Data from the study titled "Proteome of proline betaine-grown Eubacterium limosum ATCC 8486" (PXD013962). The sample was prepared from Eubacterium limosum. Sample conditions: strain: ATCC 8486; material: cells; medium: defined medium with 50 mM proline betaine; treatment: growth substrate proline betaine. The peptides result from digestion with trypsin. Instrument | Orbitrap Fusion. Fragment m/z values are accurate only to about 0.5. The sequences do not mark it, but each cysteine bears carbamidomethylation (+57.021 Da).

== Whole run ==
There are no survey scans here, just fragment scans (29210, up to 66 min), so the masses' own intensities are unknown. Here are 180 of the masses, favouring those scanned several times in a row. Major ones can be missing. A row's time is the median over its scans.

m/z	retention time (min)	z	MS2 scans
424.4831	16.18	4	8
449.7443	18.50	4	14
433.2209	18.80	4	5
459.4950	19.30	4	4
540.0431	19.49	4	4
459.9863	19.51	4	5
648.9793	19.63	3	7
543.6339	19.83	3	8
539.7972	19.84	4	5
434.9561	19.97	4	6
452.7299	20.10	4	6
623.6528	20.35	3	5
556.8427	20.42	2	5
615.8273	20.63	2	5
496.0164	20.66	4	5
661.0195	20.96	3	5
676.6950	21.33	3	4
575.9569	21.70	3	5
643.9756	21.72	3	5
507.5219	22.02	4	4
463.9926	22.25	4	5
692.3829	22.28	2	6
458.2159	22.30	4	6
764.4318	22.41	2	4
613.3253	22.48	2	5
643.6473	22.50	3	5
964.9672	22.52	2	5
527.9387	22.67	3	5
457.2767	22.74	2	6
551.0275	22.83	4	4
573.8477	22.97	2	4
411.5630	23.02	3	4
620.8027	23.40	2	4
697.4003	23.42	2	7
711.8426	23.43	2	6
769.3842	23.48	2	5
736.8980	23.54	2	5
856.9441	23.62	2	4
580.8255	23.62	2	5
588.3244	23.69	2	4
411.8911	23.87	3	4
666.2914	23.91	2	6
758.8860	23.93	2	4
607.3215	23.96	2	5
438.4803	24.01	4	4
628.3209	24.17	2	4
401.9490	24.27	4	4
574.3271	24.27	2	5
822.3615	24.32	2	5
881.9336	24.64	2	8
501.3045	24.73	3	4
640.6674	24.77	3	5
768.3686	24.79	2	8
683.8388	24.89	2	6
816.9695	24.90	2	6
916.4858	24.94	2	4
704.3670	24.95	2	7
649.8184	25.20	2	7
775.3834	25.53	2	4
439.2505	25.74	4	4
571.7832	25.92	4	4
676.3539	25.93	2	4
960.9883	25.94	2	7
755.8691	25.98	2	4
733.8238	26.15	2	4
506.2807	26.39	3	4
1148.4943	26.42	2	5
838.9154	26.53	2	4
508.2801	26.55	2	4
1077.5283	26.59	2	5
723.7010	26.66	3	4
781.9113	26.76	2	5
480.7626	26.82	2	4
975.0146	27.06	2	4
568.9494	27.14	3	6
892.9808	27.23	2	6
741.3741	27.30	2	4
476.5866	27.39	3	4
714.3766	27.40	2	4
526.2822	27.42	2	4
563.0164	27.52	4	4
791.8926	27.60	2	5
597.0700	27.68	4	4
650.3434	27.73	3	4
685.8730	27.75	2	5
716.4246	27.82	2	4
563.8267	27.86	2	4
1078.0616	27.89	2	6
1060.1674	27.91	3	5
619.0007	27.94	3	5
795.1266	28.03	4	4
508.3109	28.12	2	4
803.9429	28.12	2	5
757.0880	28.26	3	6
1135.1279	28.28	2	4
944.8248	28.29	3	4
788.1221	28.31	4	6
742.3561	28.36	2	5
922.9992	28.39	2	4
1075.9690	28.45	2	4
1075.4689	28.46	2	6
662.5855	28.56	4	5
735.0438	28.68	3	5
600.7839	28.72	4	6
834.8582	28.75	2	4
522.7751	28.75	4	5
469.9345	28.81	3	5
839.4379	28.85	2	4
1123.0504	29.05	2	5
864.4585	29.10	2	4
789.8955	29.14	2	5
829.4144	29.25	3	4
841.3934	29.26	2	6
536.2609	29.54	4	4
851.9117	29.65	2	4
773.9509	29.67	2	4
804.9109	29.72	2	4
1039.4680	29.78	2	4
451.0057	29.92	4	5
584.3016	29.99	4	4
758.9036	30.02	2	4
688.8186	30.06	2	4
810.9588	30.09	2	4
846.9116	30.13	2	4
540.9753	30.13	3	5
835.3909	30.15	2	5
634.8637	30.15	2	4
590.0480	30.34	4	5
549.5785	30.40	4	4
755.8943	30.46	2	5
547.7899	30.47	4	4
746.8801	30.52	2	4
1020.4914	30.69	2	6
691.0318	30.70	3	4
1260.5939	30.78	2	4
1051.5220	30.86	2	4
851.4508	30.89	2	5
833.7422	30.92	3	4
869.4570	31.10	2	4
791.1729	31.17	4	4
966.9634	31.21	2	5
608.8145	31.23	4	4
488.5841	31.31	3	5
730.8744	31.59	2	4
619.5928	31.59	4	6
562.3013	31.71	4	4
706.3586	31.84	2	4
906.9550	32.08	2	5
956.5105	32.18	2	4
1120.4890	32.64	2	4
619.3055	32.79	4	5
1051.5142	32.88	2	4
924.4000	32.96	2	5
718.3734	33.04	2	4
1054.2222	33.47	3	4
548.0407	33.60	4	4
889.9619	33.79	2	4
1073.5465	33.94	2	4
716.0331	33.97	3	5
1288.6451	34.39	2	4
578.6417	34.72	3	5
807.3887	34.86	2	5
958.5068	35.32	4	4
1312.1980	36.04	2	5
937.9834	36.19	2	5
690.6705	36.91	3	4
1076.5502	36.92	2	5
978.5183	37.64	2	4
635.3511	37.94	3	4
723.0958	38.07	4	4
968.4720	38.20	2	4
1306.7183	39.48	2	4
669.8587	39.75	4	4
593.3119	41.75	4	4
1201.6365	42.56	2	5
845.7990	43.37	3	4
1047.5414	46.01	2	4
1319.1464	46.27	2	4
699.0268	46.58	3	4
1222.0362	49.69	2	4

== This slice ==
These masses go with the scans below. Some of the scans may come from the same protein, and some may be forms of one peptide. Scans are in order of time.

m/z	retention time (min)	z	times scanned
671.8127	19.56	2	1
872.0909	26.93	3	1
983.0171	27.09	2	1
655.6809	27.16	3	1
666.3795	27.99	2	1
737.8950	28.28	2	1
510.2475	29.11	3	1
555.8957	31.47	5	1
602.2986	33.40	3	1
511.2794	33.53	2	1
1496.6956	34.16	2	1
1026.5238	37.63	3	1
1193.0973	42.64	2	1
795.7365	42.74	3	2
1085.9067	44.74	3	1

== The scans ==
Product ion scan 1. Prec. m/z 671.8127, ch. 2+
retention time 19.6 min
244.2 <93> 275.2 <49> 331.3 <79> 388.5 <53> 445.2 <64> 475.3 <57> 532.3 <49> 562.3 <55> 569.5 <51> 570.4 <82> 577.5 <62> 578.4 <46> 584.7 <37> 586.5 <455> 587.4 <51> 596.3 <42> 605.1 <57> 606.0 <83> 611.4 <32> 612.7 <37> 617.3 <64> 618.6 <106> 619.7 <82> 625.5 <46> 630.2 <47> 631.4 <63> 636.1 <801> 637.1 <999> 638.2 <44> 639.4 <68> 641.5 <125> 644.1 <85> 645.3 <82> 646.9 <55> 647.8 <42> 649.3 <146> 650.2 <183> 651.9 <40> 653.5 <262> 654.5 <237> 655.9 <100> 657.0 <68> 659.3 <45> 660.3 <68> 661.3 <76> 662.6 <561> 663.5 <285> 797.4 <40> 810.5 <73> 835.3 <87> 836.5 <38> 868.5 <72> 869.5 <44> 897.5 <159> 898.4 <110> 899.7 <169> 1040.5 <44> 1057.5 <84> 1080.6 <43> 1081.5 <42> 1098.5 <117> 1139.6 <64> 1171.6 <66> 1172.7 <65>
Peptide call: AVNCSFTSSGSPK selected as M+1 (0.99)
Peaks accounted for: 244.2 [y2] | 331.3 [y3] | 388.5 [y4] | 475.3 [y5] | 562.3 [y6] | 810.5 [y8] | 897.5 [y9] | 1057.5 [y10] | 1171.6 [y11] | 586.5 [y11²⁺] | 636.1 [y12²⁺] | 445.2 [b4] | 532.3 [b5] | 1098.5 [b11] | 1040.5 [y10-NH3] | 661.3 [b6-H2O] | 1080.6 [b11-H2O] | 662.6 [precursor-H2O²⁺] | 898.4 [y9 13C]

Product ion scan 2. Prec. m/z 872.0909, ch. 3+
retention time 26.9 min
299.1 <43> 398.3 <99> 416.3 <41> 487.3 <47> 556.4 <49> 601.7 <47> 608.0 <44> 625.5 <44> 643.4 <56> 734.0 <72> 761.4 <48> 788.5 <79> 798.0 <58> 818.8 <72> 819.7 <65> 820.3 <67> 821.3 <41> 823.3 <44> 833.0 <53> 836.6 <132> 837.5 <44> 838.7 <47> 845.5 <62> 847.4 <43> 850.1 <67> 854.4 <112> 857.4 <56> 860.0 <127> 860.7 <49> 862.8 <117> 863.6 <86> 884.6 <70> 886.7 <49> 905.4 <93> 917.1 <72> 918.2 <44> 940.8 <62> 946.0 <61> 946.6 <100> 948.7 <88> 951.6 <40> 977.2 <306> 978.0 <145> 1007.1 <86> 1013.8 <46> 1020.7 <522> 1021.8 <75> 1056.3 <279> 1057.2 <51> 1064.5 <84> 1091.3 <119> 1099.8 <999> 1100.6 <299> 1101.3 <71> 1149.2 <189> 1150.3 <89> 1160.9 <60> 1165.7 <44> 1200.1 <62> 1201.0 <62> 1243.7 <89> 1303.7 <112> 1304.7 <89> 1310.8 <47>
Peptide call: no reliable match

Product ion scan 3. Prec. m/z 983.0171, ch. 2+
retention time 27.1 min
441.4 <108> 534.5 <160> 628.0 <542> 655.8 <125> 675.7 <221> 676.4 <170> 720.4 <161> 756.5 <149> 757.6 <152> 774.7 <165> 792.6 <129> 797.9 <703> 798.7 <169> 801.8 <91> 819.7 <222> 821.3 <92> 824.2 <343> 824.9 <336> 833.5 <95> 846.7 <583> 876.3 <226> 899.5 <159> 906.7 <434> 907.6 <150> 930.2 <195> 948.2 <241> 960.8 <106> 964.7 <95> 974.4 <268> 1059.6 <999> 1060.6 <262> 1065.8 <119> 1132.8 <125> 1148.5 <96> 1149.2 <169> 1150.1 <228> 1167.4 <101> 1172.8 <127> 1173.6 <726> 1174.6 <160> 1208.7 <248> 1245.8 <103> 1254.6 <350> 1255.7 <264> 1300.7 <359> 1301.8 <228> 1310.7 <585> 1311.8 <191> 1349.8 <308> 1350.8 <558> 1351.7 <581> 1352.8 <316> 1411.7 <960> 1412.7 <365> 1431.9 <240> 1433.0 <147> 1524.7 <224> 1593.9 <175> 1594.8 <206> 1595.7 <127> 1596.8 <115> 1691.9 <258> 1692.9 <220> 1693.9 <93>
Peptide call: TIILITHNPELADETER (0.99)
Peaks accounted for: 720.4 [y6] | 833.5 [y7] | 1059.6 [y9] | 1173.6 [y10] | 1310.7 [y11] | 655.8 [y11²⁺] | 1411.7 [y12] | 1524.7 [y13] | 819.7 [y14²⁺] | 876.3 [y15²⁺] | 441.4 [b4] | 792.6 [b7] | 906.7 [b8] | 1132.8 [b10] | 1245.8 [b11] | 1431.9 [b13] | 774.7 [b7-H2O] | 907.6 [b8 13C] | 1060.6 [y9 13C] | 1174.6 [y10 13C] | 1311.8 [y11 13C] | 1412.7 [y12 13C] | 1433.0 [b13 13C]

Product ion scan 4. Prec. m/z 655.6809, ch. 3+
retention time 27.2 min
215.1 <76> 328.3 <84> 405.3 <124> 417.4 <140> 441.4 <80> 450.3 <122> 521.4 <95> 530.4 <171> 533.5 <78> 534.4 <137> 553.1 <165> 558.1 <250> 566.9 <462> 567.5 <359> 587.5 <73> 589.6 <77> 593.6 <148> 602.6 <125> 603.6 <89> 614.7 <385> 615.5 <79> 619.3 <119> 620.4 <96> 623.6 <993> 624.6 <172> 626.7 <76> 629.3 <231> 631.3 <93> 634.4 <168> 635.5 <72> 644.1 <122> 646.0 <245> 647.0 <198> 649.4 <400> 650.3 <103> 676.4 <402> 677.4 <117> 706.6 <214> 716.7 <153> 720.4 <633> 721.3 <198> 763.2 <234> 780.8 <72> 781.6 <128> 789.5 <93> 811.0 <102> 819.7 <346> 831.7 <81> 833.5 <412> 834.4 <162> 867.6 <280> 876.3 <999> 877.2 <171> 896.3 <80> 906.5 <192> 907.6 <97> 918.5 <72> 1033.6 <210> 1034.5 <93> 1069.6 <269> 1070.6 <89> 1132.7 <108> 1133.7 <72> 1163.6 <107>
The same neutral mass as scan 3, at another charge and at about the same time. The peaks in common include that scan's b4, b8, b10, y6, y7, y14²⁺ and y15²⁺.
Peptide call: TIILITHNPELADETER (0.99)
Peaks accounted for: 405.3 [y3] | 534.4 [y4] | 649.4 [y5] | 720.4 [y6] | 833.5 [y7] | 417.4 [y7²⁺] | 530.4 [y9²⁺] | 587.5 [y10²⁺] | 706.6 [y12²⁺] | 763.2 [y13²⁺] | 819.7 [y14²⁺] | 876.3 [y15²⁺] | 215.1 [b2] | 328.3 [b3] | 441.4 [b4] | 906.5 [b8] | 1132.7 [b10] | 566.9 [b10²⁺] | 623.6 [b11²⁺] | 716.7 [b13²⁺] | 780.8 [b14²⁺] | 831.7 [b15²⁺] | 896.3 [b16²⁺] | 631.3 [y5-H2O] | 614.7 [b11-H2O²⁺] | 650.3 [y5 13C] | 721.3 [y6 13C] | 834.4 [y7 13C] | 907.6 [b8 13C] | 1133.7 [b10 13C]

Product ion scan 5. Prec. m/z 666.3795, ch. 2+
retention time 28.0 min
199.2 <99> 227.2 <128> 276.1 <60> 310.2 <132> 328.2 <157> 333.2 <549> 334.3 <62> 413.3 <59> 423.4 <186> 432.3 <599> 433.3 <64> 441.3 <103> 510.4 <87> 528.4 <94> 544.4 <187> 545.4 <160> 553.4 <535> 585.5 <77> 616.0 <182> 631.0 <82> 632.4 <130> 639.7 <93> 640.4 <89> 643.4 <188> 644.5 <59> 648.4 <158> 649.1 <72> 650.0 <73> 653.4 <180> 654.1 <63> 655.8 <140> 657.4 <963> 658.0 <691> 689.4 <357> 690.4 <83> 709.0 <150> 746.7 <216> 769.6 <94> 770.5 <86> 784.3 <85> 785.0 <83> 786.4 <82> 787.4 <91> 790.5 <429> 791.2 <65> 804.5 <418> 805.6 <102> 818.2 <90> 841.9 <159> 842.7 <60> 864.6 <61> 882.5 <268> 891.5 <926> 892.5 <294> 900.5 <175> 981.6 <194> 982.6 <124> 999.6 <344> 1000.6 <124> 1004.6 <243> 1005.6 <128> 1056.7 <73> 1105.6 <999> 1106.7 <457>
Peptide call: IITLSDGSIVGTR (0.99)
Peaks accounted for: 276.1 [y2] | 333.2 [y3] | 432.3 [y4] | 545.4 [y5] | 632.4 [y6] | 689.4 [y7] | 804.5 [y8] | 891.5 [y9] | 1004.6 [y10] | 1105.6 [y11] | 553.4 [y11²⁺] | 227.2 [b2] | 328.2 [b3] | 441.3 [b4] | 528.4 [b5] | 643.4 [b6] | 787.4 [b8] | 900.5 [b9] | 999.6 [b10] | 1056.7 [b11] | 310.2 [b3-H2O] | 423.4 [b4-H2O] | 510.4 [b5-H2O] | 882.5 [b9-H2O] | 981.6 [b10-H2O] | 199.2 [a2] | 413.3 [a4] | 657.4 [precursor-H2O²⁺] | 433.3 [y4 13C] | 644.5 [b6 13C] | 690.4 [y7 13C] | 805.6 [y8 13C] | 892.5 [y9 13C] | 982.6 [b10-H2O 13C] | 1000.6 [b10 13C] | 1005.6 [y10 13C] | 1106.7 [y11 13C]

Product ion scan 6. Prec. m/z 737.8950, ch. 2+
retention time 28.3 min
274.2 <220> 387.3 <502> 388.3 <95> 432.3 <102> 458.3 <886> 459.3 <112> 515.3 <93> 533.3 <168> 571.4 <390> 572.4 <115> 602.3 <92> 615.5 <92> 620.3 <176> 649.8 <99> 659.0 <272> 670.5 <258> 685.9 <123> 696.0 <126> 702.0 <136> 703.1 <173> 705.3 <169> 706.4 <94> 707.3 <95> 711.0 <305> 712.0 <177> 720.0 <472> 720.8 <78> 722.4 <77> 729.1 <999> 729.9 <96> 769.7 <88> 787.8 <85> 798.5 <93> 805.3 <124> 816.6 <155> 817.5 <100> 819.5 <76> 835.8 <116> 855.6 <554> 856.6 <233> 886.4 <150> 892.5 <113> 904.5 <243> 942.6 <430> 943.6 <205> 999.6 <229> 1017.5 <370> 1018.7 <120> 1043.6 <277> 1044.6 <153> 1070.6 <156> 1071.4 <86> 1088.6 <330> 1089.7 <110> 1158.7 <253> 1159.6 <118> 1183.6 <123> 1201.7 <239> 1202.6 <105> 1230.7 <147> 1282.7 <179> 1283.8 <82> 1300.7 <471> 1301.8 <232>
Peptide call: SASADTSGQVLALVR (0.99)
Peaks accounted for: 274.2 [y2] | 387.3 [y3] | 458.3 [y4] | 571.4 [y5] | 670.5 [y6] | 798.5 [y7] | 855.6 [y8] | 942.6 [y9] | 1043.6 [y10] | 1158.7 [y11] | 615.5 [y12²⁺] | 659.0 [y13²⁺] | 432.3 [b5] | 533.3 [b6] | 620.3 [b7] | 805.3 [b9] | 904.5 [b10] | 1017.5 [b11] | 1088.6 [b12] | 1201.7 [b13] | 1300.7 [b14] | 515.3 [b6-H2O] | 602.3 [b7-H2O] | 886.4 [b10-H2O] | 999.6 [b11-H2O] | 1070.6 [b12-H2O] | 1183.6 [b13-H2O] | 1282.7 [b14-H2O] | 729.1 [precursor-H2O²⁺] | 388.3 [y3 13C] | 459.3 [y4 13C] | 572.4 [y5 13C] | 856.6 [y8 13C] | 943.6 [y9 13C] | 1018.7 [b11 13C] | 1044.6 [y10 13C] | 1089.7 [b12 13C] | 1159.6 [y11 13C] | 1202.6 [b13 13C] | 1283.8 [b14-H2O 13C] | 1301.8 [b14 13C]

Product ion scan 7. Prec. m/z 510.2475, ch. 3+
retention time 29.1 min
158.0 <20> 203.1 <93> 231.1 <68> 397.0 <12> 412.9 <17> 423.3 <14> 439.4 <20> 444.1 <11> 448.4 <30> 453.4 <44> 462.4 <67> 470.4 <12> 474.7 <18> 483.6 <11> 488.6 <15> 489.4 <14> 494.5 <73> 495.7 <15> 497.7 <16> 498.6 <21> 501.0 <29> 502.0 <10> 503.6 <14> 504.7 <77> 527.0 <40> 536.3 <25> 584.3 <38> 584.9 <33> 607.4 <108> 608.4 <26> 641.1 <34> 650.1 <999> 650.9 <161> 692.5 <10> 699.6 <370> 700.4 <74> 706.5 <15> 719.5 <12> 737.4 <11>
Peptide call: MVMDIFHELHEK (0.99)
Peaks accounted for: 527.0 [y8²⁺] | 584.3 [y9²⁺] | 650.1 [y10²⁺] | 699.6 [y11²⁺] | 231.1 [b2] | 203.1 [a2]

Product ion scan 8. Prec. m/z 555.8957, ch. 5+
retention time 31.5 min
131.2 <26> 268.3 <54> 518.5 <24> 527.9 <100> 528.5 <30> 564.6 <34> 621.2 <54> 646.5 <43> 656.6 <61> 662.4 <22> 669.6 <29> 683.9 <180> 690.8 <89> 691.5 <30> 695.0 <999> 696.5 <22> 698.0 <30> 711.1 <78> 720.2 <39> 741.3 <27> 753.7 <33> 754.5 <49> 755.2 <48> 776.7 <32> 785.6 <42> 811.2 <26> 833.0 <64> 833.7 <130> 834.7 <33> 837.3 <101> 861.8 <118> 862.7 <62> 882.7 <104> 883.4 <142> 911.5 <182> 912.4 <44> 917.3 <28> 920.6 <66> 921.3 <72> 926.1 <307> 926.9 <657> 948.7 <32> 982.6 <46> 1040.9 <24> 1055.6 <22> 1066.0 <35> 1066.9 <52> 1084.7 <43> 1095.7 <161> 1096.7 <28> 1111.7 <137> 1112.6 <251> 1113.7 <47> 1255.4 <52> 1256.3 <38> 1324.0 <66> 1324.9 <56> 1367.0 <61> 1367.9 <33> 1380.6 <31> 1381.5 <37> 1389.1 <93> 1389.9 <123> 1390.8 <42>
Peptide call: no reliable match

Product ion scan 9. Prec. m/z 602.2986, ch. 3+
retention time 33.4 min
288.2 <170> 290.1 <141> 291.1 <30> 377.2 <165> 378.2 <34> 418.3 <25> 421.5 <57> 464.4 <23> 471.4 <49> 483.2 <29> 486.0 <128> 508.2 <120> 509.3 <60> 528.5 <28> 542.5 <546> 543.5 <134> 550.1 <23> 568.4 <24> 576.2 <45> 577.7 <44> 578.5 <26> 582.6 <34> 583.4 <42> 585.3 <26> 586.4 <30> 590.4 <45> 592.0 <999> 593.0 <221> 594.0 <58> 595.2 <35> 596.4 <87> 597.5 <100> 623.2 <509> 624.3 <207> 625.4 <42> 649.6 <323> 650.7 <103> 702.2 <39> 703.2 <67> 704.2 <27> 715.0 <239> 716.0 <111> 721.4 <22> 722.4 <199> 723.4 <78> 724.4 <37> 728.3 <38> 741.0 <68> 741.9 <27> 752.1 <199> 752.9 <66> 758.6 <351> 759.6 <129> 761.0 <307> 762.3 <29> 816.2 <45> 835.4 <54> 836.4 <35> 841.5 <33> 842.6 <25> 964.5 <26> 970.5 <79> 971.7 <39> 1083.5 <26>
Peptide call: ERAEELLELVDMSDR (0.99)
Peaks accounted for: 290.1 [y2] | 377.2 [y3] | 508.2 [y4] | 623.2 [y5] | 722.4 [y6] | 835.4 [y7] | 418.3 [y7²⁺] | 964.5 [y8] | 728.3 [b6] | 841.5 [b7] | 970.5 [b8] | 486.0 [b8²⁺] | 1083.5 [b9] | 542.5 [b9²⁺] | 592.0 [b10²⁺] | 649.6 [b11²⁺] | 715.0 [b12²⁺] | 758.6 [b13²⁺] | 378.2 [y3 13C] | 624.3 [y5 13C] | 723.4 [y6 13C] | 836.4 [y7 13C] | 971.7 [b8 13C]

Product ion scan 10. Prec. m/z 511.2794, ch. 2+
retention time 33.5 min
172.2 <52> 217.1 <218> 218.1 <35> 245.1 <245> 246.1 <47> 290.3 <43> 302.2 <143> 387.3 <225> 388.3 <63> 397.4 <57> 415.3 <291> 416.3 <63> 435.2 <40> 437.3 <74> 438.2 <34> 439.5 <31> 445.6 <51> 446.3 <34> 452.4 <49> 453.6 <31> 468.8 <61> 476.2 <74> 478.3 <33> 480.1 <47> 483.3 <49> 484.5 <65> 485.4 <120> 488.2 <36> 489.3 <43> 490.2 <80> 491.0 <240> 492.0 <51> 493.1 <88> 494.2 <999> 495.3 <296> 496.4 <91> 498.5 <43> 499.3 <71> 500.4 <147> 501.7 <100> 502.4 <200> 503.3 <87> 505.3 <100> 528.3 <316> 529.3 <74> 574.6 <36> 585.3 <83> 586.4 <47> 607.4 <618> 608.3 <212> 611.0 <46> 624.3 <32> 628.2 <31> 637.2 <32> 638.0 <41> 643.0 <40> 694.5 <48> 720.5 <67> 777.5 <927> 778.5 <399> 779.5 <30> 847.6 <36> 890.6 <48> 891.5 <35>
Peptide call: MLGLLGFDR (0.99)
Peaks accounted for: 290.3 [y2] | 494.2 [y4] | 607.4 [y5] | 720.5 [y6] | 777.5 [y7] | 890.6 [y8] | 245.1 [b2] | 302.2 [b3] | 415.3 [b4] | 528.3 [b5] | 585.3 [b6] | 847.6 [b8] | 476.2 [y4-H2O] | 217.1 [a2] | 387.3 [a4] | 500.4 [a5] | 502.4 [precursor-H2O²⁺] | 416.3 [b4 13C] | 495.3 [y4 13C] | 529.3 [b5 13C] | 608.3 [y5 13C] | 778.5 [y7 13C] | 891.5 [y8 13C]

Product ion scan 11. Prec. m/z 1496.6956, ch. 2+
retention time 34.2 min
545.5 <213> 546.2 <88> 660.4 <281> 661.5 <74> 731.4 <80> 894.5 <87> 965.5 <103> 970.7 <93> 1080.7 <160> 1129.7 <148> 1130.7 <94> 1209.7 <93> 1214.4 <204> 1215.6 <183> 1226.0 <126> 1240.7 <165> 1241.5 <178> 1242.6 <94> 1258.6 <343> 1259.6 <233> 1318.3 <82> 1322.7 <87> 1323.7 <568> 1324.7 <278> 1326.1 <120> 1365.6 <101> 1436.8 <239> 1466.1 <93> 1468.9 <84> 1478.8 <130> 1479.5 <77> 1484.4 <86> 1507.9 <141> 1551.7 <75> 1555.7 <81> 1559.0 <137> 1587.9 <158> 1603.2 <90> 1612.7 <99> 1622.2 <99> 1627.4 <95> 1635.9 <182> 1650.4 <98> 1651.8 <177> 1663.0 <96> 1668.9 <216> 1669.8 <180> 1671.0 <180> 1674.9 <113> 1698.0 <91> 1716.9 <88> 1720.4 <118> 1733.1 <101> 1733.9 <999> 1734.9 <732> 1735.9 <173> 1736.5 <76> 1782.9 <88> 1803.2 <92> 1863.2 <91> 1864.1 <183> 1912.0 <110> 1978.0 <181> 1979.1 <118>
Peptide call: no confident match

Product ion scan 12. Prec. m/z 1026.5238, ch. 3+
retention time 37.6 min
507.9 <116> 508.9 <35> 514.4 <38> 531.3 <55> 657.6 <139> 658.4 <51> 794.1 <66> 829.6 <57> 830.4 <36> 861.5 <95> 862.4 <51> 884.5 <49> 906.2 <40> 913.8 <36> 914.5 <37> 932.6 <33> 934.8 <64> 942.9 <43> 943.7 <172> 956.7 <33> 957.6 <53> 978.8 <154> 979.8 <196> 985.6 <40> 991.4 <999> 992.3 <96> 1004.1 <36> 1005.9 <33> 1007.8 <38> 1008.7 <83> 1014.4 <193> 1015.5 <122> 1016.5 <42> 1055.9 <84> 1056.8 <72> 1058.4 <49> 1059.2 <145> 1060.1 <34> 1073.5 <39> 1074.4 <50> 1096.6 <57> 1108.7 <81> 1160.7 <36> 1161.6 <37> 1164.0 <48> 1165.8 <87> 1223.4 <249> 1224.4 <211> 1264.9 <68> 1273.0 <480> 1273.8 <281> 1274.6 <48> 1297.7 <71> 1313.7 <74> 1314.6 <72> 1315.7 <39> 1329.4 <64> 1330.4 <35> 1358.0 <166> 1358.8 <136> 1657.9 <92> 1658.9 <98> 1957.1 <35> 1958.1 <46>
Peptide call: unidentified

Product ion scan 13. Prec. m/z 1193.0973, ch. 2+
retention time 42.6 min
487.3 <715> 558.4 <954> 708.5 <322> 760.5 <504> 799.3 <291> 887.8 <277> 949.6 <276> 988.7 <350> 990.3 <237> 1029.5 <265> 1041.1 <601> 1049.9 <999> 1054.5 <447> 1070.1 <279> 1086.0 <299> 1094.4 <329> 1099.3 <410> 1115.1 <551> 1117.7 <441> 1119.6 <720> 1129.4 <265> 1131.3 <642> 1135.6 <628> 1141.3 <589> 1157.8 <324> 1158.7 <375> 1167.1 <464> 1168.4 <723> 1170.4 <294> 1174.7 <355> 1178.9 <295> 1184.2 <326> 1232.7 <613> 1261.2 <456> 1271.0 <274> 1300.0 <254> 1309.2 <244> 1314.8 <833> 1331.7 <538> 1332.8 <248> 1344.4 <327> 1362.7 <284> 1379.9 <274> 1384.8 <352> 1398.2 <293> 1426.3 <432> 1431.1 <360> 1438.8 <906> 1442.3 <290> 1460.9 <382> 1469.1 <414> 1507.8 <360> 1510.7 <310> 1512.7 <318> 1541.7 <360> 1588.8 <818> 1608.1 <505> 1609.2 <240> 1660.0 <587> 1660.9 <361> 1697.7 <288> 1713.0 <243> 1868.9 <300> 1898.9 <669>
Peptide call: STVPDLLAGAEVLMDLSDAPNTR (0.99)
Peaks accounted for: 487.3 [y4] | 558.4 [y5] | 760.5 [y7] | 988.7 [y9] | 1119.6 [y10] | 1232.7 [y11] | 1331.7 [y12] | 1460.9 [y13] | 1588.8 [y15] | 1660.0 [y16] | 1049.9 [y20²⁺] | 1099.3 [y21²⁺] | 1713.0 [b17] | 1898.9 [b19] | 708.5 [b7-H2O] | 1379.9 [b14-H2O] | 1184.2 [precursor-H2O²⁺] | 1332.8 [y12 13C] | 1660.9 [y16 13C]

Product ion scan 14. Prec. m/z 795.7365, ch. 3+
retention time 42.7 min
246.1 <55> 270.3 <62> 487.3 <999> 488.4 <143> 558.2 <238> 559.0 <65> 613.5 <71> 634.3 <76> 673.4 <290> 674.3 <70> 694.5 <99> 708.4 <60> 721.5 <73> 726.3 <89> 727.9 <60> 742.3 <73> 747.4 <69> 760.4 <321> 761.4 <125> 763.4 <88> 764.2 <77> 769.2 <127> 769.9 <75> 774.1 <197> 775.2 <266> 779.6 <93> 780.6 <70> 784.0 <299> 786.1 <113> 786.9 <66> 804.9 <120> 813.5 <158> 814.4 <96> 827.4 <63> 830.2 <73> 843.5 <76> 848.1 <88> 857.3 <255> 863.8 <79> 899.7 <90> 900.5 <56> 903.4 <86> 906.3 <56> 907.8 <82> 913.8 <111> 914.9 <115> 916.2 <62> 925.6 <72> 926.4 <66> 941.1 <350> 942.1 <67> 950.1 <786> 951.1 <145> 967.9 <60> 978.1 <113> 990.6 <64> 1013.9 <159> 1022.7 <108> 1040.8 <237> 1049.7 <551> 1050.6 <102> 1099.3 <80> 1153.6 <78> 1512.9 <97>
The same neutral mass as scan 13, at another charge and at about the same time. The peaks in common include scan 13's y4, y5, y7, y20²⁺ and y21²⁺.
Peptide call: STVPDLLAGAEVLMDLSDAPNTR (0.99)
Peaks accounted for: 487.3 [y4] | 558.2 [y5] | 673.4 [y6] | 760.4 [y7] | 1049.7 [y20²⁺] | 1099.3 [y21²⁺] | 613.5 [b6] | 726.3 [b7] | 925.6 [b10] | 1153.6 [b12] | 1512.9 [b15] | 813.5 [b16²⁺] | 857.3 [b17²⁺] | 914.9 [b18²⁺] | 950.1 [b19²⁺] | 742.3 [y7-H2O] | 786.1 [y15-H2O²⁺] | 270.3 [b3-H2O] | 708.4 [b7-H2O] | 848.1 [b17-H2O²⁺] | 941.1 [b19-H2O²⁺] | 488.4 [y4 13C] | 559.0 [y5 13C] | 674.3 [y6 13C] | 761.4 [y7 13C]

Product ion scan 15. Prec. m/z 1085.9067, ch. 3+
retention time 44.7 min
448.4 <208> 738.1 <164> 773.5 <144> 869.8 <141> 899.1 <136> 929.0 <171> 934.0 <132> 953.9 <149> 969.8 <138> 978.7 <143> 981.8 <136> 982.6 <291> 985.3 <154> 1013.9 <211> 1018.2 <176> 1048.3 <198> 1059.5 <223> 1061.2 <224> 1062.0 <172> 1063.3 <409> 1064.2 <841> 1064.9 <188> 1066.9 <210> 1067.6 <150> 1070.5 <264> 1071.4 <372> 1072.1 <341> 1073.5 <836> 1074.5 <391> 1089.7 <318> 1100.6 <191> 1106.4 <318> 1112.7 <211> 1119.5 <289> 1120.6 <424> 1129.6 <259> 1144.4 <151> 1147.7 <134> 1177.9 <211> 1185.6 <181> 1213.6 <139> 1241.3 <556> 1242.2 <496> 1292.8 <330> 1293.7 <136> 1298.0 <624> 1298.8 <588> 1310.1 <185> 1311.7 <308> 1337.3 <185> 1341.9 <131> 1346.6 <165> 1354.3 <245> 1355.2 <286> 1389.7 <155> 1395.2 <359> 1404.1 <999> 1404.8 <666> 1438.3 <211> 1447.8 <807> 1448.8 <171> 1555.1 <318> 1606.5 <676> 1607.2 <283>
Peptide call: STLMNIIGALDRPTEGEYYLDQLLVSTIK selected as M+2 (0.90)
Peaks accounted for: 448.4 [y4] | 773.5 [y7] | 1292.8 [y11] | 985.3 [y17²⁺] | 1120.6 [y19²⁺] | 981.8 [b18²⁺] | 1119.5 [b20²⁺] | 1404.1 [b25²⁺] | 1438.3 [b26-H2O²⁺] | 1063.3 [y18²⁺ or b19²⁺] | 1112.7 [y10-NH3 or b11-NH3] | 1129.6 [y10 or b11] | 1241.3 [y22²⁺ or b22²⁺] | 1298.0 [y23²⁺ or b23²⁺] | 1354.3 [b24²⁺ or y24²⁺] | 1293.7 [y11 13C]

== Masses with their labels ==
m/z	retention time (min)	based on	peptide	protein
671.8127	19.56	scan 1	AVNCSFTSSGSPK selected as M+1	Peptidase S8/S53 domain-containing protein (A0AAC9QSJ7)
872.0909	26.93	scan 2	unassigned	-
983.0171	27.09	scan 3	TIILITHNPELADETER	ABC transporter ATP-binding protein (A0AAC9QVK0)
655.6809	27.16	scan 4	TIILITHNPELADETER	ABC transporter ATP-binding protein (A0AAC9QVK0)
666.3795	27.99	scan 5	IITLSDGSIVGTR	ABC transporter ATP-binding protein (A0AAC9QVK0)
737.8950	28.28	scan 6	SASADTSGQVLALVR	Peptidase S8/S53 domain-containing protein (A0AAC9QSJ7)
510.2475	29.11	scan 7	MVMDIFHELHEK	ABC transporter ATP-binding protein (A0AAC9QVK0)
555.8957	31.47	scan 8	unassigned	-
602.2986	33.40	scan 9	ERAEELLELVDMSDR	ABC transporter ATP-binding protein (A0AAC9QVK0)
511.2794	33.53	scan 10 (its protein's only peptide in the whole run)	MLGLLGFDR	Uncharacterized protein (A0AAC9QRF1) (rests on one peptide)
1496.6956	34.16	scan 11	unassigned	-
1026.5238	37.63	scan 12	unassigned	-
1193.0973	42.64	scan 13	STVPDLLAGAEVLMDLSDAPNTR	Peptidase S8/S53 domain-containing protein (A0AAC9QSJ7)
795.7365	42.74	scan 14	STVPDLLAGAEVLMDLSDAPNTR	Peptidase S8/S53 domain-containing protein (A0AAC9QSJ7)
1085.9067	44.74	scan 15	STLMNIIGALDRPTEGEYYLDQLLVSTIK selected as M+2	ABC transporter ATP-binding protein (A0AAC9QVK0)

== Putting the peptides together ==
- Scans 1, 6, 13 and 14: 3 peptides of Peptidase S8/S53 domain-containing protein (B2M23_05000, A0AAC9QSJ7). These scans cover residues 55-77, 80-94 and 330-342 of its 1122 residues.
- Scans 3, 4, 5, 7, 9 and 15: 5 peptides of ABC transporter ATP-binding protein (B2M23_15265, A0AAC9QVK0). These scans cover residues 50-78, 125-139, 184-195 and 199-228 of its 242 residues.